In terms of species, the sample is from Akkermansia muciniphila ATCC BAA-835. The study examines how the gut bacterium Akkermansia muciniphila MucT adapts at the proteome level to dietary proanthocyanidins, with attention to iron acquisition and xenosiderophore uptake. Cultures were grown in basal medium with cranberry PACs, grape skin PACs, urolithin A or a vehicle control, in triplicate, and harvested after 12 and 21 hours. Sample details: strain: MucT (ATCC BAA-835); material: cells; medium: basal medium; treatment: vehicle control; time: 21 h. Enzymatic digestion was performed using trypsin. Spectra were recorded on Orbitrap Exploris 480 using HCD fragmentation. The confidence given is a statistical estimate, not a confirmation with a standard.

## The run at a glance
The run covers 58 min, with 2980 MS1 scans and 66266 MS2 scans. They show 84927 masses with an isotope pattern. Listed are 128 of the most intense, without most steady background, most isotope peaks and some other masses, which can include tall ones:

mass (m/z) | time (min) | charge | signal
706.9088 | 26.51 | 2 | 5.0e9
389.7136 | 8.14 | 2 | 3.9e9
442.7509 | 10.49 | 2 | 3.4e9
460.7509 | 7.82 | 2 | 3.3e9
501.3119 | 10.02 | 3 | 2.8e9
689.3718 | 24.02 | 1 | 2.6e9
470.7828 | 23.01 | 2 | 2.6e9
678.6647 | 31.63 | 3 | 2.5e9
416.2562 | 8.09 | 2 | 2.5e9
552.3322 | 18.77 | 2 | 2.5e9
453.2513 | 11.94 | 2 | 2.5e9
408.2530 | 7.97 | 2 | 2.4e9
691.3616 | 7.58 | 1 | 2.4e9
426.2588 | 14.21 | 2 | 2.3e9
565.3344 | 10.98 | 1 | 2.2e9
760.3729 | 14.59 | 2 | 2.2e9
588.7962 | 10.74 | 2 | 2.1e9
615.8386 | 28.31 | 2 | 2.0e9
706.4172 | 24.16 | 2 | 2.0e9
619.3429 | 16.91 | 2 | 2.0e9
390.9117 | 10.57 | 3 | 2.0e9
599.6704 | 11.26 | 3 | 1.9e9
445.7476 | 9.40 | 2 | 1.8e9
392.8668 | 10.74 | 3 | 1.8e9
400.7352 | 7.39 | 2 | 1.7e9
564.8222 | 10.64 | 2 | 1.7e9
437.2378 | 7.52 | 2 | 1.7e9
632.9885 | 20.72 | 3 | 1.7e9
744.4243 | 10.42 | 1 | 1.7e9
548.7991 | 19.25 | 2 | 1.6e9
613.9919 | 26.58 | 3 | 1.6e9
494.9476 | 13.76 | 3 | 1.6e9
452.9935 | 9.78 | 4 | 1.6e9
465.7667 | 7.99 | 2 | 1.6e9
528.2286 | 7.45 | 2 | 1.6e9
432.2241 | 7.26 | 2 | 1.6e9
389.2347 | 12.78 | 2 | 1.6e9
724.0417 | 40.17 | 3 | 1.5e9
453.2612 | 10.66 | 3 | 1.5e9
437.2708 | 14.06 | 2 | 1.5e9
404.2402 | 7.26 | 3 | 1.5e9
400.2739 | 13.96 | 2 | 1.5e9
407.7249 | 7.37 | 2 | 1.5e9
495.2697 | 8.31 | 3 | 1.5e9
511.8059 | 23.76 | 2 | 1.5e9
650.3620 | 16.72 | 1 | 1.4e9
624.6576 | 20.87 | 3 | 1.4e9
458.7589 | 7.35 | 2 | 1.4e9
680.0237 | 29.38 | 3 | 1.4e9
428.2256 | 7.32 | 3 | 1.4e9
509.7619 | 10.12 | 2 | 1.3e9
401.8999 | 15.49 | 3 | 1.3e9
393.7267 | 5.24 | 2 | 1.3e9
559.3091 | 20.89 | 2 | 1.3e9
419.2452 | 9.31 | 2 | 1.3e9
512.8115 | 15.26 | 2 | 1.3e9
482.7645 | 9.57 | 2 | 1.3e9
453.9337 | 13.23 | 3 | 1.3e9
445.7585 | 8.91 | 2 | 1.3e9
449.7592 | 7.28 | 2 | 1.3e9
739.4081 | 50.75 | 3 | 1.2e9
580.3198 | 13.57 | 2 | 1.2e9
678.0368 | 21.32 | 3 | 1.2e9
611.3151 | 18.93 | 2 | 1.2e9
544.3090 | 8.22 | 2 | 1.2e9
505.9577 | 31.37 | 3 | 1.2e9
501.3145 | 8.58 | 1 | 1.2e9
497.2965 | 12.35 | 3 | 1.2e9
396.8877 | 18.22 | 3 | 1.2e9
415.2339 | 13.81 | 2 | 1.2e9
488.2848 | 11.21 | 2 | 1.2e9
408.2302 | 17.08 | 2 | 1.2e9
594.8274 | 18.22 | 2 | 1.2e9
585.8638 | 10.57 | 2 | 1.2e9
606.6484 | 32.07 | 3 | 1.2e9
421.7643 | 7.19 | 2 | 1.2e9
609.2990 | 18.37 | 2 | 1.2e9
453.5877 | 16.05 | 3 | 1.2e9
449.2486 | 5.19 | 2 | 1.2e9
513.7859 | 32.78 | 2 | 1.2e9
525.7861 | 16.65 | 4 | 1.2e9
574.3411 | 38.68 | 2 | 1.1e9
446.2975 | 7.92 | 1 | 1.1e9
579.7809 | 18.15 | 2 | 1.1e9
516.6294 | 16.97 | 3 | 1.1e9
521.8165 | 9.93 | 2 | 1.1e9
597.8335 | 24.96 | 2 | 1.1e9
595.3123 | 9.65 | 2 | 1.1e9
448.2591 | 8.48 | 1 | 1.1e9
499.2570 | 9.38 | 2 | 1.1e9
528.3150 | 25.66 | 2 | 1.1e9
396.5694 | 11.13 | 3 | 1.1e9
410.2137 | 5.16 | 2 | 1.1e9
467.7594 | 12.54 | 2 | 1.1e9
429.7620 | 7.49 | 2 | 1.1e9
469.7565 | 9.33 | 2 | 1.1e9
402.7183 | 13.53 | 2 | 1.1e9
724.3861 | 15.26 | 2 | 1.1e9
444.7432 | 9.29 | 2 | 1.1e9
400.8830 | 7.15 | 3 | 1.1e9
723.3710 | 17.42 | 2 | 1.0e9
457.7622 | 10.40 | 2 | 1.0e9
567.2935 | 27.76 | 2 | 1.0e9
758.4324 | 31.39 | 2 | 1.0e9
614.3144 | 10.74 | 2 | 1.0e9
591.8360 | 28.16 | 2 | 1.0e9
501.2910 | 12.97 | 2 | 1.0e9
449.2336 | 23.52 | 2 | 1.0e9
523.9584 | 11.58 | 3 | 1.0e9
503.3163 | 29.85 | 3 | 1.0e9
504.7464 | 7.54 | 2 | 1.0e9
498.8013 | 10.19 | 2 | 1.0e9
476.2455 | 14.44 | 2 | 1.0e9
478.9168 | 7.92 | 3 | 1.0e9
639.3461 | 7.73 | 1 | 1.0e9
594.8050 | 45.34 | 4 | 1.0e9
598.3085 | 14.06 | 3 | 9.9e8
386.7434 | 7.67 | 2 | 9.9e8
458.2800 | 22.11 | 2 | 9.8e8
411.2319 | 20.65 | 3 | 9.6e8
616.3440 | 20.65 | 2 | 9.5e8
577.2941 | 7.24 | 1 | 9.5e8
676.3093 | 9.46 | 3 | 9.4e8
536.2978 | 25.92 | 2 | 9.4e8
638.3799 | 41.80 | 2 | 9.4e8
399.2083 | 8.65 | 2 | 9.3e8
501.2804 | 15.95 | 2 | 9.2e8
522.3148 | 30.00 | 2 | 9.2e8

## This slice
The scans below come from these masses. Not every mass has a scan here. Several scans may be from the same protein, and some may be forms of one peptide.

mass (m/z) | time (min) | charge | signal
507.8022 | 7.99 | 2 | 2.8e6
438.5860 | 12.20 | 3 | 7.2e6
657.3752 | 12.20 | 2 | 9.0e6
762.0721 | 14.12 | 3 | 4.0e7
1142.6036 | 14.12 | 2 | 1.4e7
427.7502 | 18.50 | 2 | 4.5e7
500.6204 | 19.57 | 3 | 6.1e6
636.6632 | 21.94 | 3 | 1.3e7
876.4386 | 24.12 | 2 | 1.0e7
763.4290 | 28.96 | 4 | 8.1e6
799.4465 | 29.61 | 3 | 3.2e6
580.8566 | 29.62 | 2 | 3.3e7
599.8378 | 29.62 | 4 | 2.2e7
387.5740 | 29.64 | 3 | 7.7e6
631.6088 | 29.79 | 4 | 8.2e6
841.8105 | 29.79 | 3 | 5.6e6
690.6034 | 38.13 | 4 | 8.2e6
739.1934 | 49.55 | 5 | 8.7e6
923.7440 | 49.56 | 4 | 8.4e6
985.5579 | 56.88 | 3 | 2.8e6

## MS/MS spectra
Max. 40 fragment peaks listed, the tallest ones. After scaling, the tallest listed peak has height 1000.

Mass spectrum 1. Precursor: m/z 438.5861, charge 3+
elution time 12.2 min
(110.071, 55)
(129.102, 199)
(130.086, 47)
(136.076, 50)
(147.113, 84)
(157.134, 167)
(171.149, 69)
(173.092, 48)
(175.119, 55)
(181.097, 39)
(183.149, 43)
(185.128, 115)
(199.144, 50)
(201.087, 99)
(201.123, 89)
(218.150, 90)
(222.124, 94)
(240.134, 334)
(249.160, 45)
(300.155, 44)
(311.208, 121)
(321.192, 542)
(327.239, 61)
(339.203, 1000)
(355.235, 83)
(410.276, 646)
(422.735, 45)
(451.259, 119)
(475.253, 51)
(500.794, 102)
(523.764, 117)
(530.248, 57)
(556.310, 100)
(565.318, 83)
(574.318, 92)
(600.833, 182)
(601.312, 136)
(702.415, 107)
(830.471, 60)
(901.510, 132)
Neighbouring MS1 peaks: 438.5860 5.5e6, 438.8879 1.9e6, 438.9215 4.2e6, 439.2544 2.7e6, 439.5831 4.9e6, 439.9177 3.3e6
Plausible peptides:
- LAEVAQKVQEAK (confidence 0.99)
Peaks accounted for:
y1: 147.11
y2: 218.15
y4: 475.25
y5: 574.32
y6: 702.42
y7: 830.47
y8: 901.51
y8^2: 451.26
y9^2: 500.79
y10^2: 565.32
y11^2: 600.83
b2: 185.13
y1-H2O: 129.10
y1-NH3: 130.09
y2-NH3: 201.12
y5-H2O: 556.31
a2: 157.13
int(AEV): 300.16

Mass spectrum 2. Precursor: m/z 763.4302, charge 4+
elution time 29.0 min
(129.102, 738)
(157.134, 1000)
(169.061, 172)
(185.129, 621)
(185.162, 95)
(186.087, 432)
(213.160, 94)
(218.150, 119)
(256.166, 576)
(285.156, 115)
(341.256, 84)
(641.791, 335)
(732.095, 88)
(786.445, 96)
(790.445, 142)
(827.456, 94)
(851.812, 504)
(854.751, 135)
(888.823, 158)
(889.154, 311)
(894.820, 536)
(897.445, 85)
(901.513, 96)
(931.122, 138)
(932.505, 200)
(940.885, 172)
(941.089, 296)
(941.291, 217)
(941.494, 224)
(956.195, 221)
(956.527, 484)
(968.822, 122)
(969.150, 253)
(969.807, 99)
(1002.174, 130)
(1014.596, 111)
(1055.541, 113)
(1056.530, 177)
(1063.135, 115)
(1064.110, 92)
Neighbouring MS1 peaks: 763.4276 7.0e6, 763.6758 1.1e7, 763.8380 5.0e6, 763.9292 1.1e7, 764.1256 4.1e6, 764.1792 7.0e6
Plausible peptides:
- AIAIEGQNEAQIKIAESAAKLQVKQAEAK (confidence 0.90)
Peaks accounted for:
y2: 218.15
y8: 901.51
y9: 1014.60
y15^2: 786.45
y24^3: 851.81
y25^3: 894.82
y27^3: 956.20
b2: 185.13
b3: 256.17
y1-H2O: 129.10
a2: 157.13
int(GQ): 186.09
y27^3 iso1: 956.53

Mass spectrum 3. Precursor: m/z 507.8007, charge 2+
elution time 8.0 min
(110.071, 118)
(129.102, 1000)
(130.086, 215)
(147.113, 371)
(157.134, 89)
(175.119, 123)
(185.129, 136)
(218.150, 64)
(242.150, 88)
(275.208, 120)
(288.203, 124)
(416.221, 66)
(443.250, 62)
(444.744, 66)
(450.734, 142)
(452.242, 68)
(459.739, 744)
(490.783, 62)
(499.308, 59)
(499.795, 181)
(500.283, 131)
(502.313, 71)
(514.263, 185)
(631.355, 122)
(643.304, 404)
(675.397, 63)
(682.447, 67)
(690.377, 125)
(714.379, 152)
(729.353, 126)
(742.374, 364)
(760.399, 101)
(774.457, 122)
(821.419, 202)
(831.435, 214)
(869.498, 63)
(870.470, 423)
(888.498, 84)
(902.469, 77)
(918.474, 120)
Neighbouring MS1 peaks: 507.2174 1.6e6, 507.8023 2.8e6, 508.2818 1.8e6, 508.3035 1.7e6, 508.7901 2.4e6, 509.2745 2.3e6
Plausible peptides:
- LQVKQAEAK (confidence 0.90)
Peaks accounted for:
y1: 147.11
y2: 218.15
b2: 242.15
y1-H2O: 129.10
y1-NH3: 130.09

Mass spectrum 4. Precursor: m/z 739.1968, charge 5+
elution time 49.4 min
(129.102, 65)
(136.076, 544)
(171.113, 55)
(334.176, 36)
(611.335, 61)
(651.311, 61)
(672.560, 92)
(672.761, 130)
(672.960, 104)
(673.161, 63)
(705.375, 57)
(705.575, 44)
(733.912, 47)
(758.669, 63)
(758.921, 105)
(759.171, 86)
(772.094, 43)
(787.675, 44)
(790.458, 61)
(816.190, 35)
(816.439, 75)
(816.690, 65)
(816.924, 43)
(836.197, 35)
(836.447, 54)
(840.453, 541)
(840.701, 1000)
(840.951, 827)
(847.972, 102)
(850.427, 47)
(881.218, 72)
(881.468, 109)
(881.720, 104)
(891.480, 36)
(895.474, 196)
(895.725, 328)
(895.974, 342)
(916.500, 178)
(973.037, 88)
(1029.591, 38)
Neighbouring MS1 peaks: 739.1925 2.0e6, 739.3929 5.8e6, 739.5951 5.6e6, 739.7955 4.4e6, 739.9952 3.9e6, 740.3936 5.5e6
Plausible peptides:
- LGYPDDLRDYGIGAQILHDLGANQLRLLTNNPR (confidence 0.90)
Peaks accounted for:
y13^2: 733.91
y14^2: 790.46
y15^2: 847.97
y16^2: 916.50
y16^3: 611.34
y17^2: 973.04
y18^2: 1029.59
y21^3: 772.09
y30^5: 672.56
b2: 171.11
b3: 334.18
imm. Y: 136.08
y30^5 iso1: 672.76
y30^5 iso2: 672.96
y30^5 iso3: 673.16

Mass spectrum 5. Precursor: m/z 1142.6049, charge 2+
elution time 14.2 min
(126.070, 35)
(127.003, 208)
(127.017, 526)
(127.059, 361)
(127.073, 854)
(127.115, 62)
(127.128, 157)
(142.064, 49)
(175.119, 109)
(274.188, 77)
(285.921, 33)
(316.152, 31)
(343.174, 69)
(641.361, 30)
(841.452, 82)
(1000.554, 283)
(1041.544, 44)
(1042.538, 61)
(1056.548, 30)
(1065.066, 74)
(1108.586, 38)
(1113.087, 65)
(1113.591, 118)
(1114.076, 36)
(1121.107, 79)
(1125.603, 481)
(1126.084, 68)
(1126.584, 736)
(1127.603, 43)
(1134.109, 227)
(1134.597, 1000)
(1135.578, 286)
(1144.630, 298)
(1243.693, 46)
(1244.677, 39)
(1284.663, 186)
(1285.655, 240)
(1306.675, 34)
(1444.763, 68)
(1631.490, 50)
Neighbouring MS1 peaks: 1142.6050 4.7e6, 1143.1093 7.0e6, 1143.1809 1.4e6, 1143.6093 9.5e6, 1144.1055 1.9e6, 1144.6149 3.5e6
Plausible peptides:
- RGEIGKAEAEKDQTIQVANAR (confidence 0.90)
Peaks accounted for:
y1: 175.12
y9: 1000.55
y11: 1243.69
b3: 343.17
b6: 641.36
b8: 841.45
b10: 1041.54
b12: 1284.66
parent-NH3^2: 1134.11

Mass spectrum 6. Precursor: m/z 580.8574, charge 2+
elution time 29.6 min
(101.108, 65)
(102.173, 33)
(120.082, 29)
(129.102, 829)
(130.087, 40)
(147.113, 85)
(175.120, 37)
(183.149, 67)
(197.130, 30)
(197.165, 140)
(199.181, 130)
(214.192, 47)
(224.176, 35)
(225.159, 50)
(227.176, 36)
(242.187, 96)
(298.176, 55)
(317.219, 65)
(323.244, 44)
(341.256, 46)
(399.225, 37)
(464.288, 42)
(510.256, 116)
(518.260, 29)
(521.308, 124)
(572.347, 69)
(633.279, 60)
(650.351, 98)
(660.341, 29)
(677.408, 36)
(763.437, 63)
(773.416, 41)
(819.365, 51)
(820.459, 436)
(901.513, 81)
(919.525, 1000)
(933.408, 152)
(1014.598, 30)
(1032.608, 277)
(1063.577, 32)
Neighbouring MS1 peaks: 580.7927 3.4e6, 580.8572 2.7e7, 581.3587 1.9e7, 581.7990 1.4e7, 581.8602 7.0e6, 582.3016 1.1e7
Plausible peptides:
- KIVGLEGFGIK (confidence 0.99)
Peaks accounted for:
y1: 147.11
y3: 317.22
y4: 464.29
y5: 521.31
y6: 650.35
y7: 763.44
y8: 820.46
y9: 919.53
y10: 1032.61
b2: 242.19
b3: 341.26
b9: 901.51
b10: 1014.60
y1-H2O: 129.10
y1-NH3: 130.09
b2-H2O: 224.18
b2-NH3: 225.16
b3-H2O: 323.24
a1: 101.11
a2: 214.19
parent-NH3^2: 572.35
int(VGLE): 399.23
imm. F: 120.08

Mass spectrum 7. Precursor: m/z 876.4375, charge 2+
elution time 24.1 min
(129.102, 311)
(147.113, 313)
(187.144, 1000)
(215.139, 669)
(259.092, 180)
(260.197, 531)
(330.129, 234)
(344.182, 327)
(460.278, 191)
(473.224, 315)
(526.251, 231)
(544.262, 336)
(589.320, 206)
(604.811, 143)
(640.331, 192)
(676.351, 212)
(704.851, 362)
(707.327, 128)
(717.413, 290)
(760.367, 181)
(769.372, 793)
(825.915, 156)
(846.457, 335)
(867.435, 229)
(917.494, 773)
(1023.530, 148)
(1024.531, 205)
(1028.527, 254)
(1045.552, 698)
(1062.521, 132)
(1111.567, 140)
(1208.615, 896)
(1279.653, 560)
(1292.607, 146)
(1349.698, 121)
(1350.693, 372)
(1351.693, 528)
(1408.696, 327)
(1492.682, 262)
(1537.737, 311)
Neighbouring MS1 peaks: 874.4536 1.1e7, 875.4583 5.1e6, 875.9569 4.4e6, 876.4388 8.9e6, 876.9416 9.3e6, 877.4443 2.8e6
Plausible peptides:
- TLEEAYQAEKEAELK (confidence 0.99)
Peaks accounted for:
y1: 147.11
y2: 260.20
y4: 460.28
y5: 589.32
y6: 717.41
y7: 846.46
y8: 917.49
y9: 1045.55
y10: 1208.62
y10^2: 604.81
y11: 1279.65
y11^2: 640.33
y12: 1408.70
y12^2: 704.85
y13: 1537.74
y13^2: 769.37
y14^2: 825.92
b2: 215.14
b3: 344.18
b4: 473.22
b5: 544.26
b6: 707.33
b11: 1292.61
b13: 1492.68
y1-H2O: 129.10
y9-NH3: 1028.53
y13-H2O^2: 760.37
b5-H2O: 526.25
a2: 187.14
parent-H2O^2: 867.44
int(EE): 259.09
int(EEA): 330.13

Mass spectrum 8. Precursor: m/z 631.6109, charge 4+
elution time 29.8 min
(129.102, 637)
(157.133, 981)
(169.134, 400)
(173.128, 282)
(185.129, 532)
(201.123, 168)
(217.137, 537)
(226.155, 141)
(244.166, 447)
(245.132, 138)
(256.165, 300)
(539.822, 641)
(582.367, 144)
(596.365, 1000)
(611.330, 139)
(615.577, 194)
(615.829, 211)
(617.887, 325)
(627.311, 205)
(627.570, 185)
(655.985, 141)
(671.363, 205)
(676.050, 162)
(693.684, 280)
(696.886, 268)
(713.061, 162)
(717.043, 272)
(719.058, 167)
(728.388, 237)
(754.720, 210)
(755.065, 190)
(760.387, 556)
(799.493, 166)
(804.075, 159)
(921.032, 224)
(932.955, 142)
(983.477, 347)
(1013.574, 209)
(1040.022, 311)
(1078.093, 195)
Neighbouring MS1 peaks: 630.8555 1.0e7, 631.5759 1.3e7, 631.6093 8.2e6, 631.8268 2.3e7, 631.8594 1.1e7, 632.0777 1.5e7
Compared with scan 2, the neutral mass is about 527.28 Da lighter. The peaks in common include that scan's b2 and b3. Moved by the same mass, divided by the ion's charge: that scan's y24^3 to 676.05 (y19^3 here), y25^3 to 719.06 (y20^3 here).
Plausible peptides:
- AIAIEGQNEAQIKIAESAAKLQVK (confidence 0.90)
Peaks accounted for:
y4^2: 244.17
y15^2: 799.49
y17^2: 921.03
y19^2: 1013.57
y19^3: 676.05
y20^2: 1078.09
y20^3: 719.06
b2: 185.13
b3: 256.17
y1-H2O: 129.10
a2: 157.13

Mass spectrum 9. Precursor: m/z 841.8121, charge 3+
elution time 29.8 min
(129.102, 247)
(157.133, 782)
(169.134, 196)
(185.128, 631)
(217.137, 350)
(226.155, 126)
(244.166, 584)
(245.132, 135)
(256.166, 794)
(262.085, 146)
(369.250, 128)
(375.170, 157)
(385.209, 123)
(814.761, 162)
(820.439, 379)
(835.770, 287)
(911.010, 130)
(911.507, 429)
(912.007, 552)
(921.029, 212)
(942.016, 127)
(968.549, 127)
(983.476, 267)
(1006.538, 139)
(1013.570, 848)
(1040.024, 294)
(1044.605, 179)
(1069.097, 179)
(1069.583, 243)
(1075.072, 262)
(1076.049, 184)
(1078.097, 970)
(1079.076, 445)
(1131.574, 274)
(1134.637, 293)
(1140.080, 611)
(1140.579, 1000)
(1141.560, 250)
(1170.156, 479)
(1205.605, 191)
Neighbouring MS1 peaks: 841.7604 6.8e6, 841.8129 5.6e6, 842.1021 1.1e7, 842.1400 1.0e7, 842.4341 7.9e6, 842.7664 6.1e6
The same neutral mass as scan 8, at another charge and at about the same time. Recurring here: scan 8's b2, b3, y4^2, y17^2, y19^2 and y20^2.
Plausible peptides:
- AIAIEGQNEAQIKIAESAAKLQVK (confidence 0.90)
Peaks accounted for:
y4^2: 244.17
y10: 1044.61
y17^2: 921.03
y19^2: 1013.57
y20^2: 1078.10
y21^2: 1134.64
y22^2: 1170.16
b2: 185.13
b3: 256.17
b4: 369.25
y1-H2O: 129.10
y20-NH3^2: 1069.58
a2: 157.13

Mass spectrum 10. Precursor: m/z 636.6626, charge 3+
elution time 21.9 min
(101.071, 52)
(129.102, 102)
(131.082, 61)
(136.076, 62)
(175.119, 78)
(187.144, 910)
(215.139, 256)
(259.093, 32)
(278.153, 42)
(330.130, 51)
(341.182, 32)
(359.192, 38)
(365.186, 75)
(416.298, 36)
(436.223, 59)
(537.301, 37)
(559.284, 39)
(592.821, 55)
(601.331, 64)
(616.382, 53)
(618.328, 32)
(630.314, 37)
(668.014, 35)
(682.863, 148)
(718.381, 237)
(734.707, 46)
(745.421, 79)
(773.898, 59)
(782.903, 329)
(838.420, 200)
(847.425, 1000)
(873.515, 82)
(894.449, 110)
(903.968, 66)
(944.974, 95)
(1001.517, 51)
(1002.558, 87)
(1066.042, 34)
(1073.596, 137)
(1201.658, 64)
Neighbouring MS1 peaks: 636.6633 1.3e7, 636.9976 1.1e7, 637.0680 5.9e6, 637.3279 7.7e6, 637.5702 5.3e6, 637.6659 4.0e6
Compared with scan 7, the neutral mass is about 156.11 Da heavier. Recurring here: scan 7's b2. Shifted by that mass: that scan's y2 to 416.30 (y3 here), y4 to 616.38 (y5 here), y5 to 745.42 (y6 here), y6 to 873.52 (y7 here), y7 to 1002.56 (y8 here).
Plausible peptides:
- TLEEAYQAEKEAELKR (confidence 0.99)
Peaks accounted for:
y1: 175.12
y3: 416.30
y5: 616.38
y6: 745.42
y7: 873.52
y8: 1002.56
y9: 1073.60
y9^2: 537.30
y10: 1201.66
y10^2: 601.33
y11^2: 682.86
y12^2: 718.38
y13^2: 782.90
y14^2: 847.43
y15^2: 903.97
b2: 215.14
y10-NH3^2: 592.82
y13-H2O^2: 773.90
y14-H2O^2: 838.42
a2: 187.14
int(EE): 259.09
int(EEA): 330.13
imm. Q: 101.07
imm. Y: 136.08

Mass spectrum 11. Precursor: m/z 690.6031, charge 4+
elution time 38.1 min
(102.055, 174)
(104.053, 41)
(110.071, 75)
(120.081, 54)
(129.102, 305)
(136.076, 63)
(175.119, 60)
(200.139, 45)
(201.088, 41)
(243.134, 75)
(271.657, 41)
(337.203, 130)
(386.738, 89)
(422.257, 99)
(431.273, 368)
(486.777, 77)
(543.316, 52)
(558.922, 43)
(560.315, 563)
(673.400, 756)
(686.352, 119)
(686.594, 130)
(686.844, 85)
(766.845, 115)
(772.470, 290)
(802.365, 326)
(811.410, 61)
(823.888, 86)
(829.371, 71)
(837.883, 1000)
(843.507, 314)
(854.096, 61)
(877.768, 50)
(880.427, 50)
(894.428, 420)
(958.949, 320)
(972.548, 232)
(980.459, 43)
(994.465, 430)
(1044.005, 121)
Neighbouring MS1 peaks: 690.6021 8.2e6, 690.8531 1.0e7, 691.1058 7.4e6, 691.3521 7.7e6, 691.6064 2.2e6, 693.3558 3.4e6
Plausible peptides:
- KAEGEGMEMVGRGEAAAIEAVLEGKAR (confidence 0.99)
Peaks accounted for:
y1: 175.12
y4: 431.27
y5: 560.32
y6: 673.40
y6^2: 337.20
y7: 772.47
y7^2: 386.74
y8: 843.51
y8^2: 422.26
y9: 972.55
y9^2: 486.78
y10^2: 543.32
y25^3: 854.10
y26^3: 877.77
b2: 200.14
b15^2: 766.85
b16^2: 802.37
b17^2: 837.88
b17^3: 558.92
b18^2: 894.43
b19^2: 958.95
b20^2: 994.47
b21^2: 1044.01
y5-H2O^2: 271.66
b17-NH3^2: 829.37
int(AE): 201.09
int(IE): 243.13
imm. E: 102.06
imm. M: 104.05

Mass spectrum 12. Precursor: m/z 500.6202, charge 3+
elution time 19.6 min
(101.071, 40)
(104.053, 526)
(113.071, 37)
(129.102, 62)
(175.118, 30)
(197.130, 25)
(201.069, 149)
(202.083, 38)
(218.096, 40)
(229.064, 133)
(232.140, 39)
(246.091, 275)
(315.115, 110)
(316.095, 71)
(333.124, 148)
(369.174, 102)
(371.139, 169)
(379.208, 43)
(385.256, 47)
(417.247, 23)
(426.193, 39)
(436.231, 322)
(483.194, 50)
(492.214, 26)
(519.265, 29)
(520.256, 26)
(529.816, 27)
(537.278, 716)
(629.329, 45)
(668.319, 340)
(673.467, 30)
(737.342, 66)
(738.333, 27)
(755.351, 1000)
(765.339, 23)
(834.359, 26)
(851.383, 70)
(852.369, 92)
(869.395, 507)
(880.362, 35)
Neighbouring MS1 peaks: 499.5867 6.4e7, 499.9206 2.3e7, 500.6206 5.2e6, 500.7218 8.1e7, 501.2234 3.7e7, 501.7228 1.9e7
Plausible peptides:
- QLAEGEAQATLLKK (confidence 0.60)
- none of these (confidence 0.40)
Peaks accounted for:
y6: 673.47
y10^2: 529.82
y1-H2O: 129.10
a1: 101.07
Likely co-fragmented peptide: MNSMTGFGR [z=2] - y1 175.12, y2 232.14, b2 246.09, b3 333.12, y3 379.21, y4 436.23, y5 537.28, y6 668.32, y7 755.35, y8 869.40

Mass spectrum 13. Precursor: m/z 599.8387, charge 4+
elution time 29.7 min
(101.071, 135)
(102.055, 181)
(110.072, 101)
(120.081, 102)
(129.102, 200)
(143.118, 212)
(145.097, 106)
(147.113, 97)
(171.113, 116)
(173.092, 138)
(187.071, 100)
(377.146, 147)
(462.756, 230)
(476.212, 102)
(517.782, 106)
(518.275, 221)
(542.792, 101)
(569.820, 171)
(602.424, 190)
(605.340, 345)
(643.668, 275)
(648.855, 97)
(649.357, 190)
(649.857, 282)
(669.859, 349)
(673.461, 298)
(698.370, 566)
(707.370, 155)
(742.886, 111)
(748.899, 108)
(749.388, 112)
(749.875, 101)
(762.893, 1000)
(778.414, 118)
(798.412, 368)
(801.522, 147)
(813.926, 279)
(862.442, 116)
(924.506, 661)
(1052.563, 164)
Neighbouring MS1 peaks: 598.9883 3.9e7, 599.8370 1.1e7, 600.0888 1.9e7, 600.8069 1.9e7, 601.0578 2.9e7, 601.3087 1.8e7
Plausible peptides:
- RAEAEAIRQLAEGEAQATLLKK (confidence 0.90)
Peaks accounted for:
y1: 147.11
y5: 602.42
y6: 673.46
y7: 801.52
b10^2: 569.82
b11^2: 605.34
b12^2: 669.86
b13^2: 698.37
b14^2: 762.89
b15^2: 798.41
b16^2: 862.44
y1-H2O: 129.10
b20-H2O^2: 1052.56
int(AT-CO): 145.10
int(AT): 173.09
int(EG): 187.07
imm. Q: 101.07
imm. E: 102.06

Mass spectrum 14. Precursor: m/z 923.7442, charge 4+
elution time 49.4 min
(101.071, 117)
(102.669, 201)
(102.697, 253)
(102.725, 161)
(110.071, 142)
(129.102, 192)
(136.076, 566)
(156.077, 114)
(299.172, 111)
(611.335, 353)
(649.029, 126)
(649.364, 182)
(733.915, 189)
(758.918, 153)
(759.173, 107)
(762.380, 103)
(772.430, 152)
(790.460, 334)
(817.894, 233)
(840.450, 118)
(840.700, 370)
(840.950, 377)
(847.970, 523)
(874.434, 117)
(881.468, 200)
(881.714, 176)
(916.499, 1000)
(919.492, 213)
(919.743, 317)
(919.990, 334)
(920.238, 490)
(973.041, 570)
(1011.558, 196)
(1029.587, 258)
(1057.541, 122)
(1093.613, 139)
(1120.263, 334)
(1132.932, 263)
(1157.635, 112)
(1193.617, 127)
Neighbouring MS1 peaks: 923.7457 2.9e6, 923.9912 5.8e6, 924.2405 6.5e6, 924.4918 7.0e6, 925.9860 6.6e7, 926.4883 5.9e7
The same neutral mass as scan 4, at another charge and at about the same time. Recurring here: scan 4's y13^2, y14^2, y15^2, y16^2, y16^3, y17^2 and y18^2.
Plausible peptides:
- LGYPDDLRDYGIGAQILHDLGANQLRLLTNNPR (confidence 0.90)
Peaks accounted for:
y13^2: 733.92
y14^2: 790.46
y15^2: 847.97
y16^2: 916.50
y16^3: 611.34
y17^2: 973.04
y17^3: 649.03
y18^2: 1029.59
y19^2: 1093.61
y21^2: 1157.64
y30^3: 1120.26
y30^4: 840.45
y32^3: 1193.62
b15^2: 817.89
b16^2: 874.43
parent-NH3^4: 919.49
int(GIGA): 299.17
imm. Q: 101.07
imm. H: 110.07
imm. Y: 136.08
y17^3 iso1: 649.36
y30^4 iso1: 840.70
y30^4 iso2: 840.95
parent-NH3^4 iso1: 919.74
parent-NH3^4 iso2: 919.99
parent-NH3^4 iso3: 920.24

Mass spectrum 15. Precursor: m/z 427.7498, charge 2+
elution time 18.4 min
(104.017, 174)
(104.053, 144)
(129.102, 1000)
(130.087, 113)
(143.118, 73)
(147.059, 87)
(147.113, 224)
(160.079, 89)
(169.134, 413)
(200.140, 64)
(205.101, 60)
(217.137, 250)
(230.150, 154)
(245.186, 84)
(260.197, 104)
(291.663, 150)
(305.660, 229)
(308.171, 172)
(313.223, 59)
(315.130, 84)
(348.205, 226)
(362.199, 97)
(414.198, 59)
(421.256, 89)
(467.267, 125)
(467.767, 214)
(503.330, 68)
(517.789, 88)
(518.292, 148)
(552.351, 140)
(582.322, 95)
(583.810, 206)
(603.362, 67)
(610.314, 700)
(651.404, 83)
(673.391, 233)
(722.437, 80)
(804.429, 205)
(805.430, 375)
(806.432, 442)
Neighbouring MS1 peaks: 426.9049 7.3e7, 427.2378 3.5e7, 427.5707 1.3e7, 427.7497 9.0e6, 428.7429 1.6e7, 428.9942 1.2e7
Plausible peptides:
- C[+71.0371]KLGHIL (confidence 0.25)
- none of these (confidence 0.75)
Peaks accounted for:
y2: 245.19
y5: 552.35
b5: 610.31
b5^2: 305.66
b6^2: 362.20
y4-H2O: 421.26
a1: 147.06
a5: 582.32

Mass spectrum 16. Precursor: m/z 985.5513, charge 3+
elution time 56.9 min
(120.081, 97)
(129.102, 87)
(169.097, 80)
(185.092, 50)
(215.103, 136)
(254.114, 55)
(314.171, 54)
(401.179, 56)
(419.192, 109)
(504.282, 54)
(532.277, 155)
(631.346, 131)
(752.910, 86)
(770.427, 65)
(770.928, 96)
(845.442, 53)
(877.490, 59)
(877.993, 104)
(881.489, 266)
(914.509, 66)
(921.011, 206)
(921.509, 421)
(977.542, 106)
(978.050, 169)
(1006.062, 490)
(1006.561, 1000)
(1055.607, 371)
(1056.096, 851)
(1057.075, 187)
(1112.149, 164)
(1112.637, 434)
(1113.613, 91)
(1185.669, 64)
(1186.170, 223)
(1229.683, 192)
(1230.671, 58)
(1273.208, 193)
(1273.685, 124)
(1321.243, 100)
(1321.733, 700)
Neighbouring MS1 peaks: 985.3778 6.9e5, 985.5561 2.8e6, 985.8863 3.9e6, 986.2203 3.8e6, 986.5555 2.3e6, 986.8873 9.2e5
Plausible peptides:
- VDVPSSFIVGISTLPEIMQNAAARLLGR (confidence 0.90)
Peaks accounted for:
y14^2: 770.43
y16^2: 877.49
y17^2: 921.01
y18^2: 977.54
y19^2: 1006.06
y20^2: 1055.61
y21^2: 1112.15
y22^2: 1185.67
y25^2: 1321.24
b2: 215.10
b3: 314.17
b8: 845.44
int(PSSF): 419.19
int(PSSFI): 532.28
int(PSSFIV): 631.35
imm. F: 120.08
y14^2 iso1: 770.93
y16^2 iso1: 877.99
y17^2 iso1: 921.51
y18^2 iso1: 978.05
y19^2 iso1: 1006.56

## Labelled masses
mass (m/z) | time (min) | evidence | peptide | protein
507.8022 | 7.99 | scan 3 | LQVKQAEAK | Band 7 protein (B2UPD8)
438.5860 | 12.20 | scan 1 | LAEVAQKVQEAK | Band 7 protein (B2UPD8)
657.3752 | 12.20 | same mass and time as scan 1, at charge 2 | LAEVAQKVQEAK | Band 7 protein (B2UPD8)
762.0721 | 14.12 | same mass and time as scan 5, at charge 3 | RGEIGKAEAEKDQTIQVANAR | Band 7 protein (B2UPD8)
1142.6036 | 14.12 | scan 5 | RGEIGKAEAEKDQTIQVANAR | Band 7 protein (B2UPD8)
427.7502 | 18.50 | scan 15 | C[+71.0371]KLGHIL (only a guess) | ribBA, if the peptide is right
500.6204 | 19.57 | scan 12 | QLAEGEAQATLLKK (uncertain) | Band 7 protein (B2UPD8), if the peptide is right
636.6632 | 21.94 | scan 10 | TLEEAYQAEKEAELKR | Band 7 protein (B2UPD8)
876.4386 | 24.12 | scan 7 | TLEEAYQAEKEAELK | Band 7 protein (B2UPD8)
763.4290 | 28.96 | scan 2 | AIAIEGQNEAQIKIAESAAKLQVKQAEAK | Band 7 protein (B2UPD8)
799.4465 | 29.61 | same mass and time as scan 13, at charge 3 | RAEAEAIRQLAEGEAQATLLKK | Band 7 protein (B2UPD8)
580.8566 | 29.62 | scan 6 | KIVGLEGFGIK | ribBA
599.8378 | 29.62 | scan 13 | RAEAEAIRQLAEGEAQATLLKK | Band 7 protein (B2UPD8)
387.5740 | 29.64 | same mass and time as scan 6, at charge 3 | KIVGLEGFGIK | ribBA
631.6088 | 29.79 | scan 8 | AIAIEGQNEAQIKIAESAAKLQVK | Band 7 protein (B2UPD8)
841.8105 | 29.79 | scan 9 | AIAIEGQNEAQIKIAESAAKLQVK | Band 7 protein (B2UPD8)
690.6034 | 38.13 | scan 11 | KAEGEGMEMVGRGEAAAIEAVLEGKAR | Band 7 protein (B2UPD8)
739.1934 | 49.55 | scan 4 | LGYPDDLRDYGIGAQILHDLGANQLRLLTNNPR | ribBA
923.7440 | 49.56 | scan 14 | LGYPDDLRDYGIGAQILHDLGANQLRLLTNNPR | ribBA
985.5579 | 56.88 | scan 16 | VDVPSSFIVGISTLPEIMQNAAARLLGR | Band 7 protein (B2UPD8)

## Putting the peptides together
- Scans 1, 2, 3, 5, 7, 8, 9, 10, 11, 13 and 16: 10 peptides of Band 7 protein (Amuc_0578, B2UPD8). These scans cover residues 88-115, 210-259, 261-288 and 338-386 of its 500 residues. Scan 12 may belong here too.
- Scans 4, 6 and 14: 2 peptides of Riboflavin biosynthesis protein RibBA (ribBA, B2UNE8). These scans cover residues 327-370 of its 400 residues. Scan 15 may belong here too.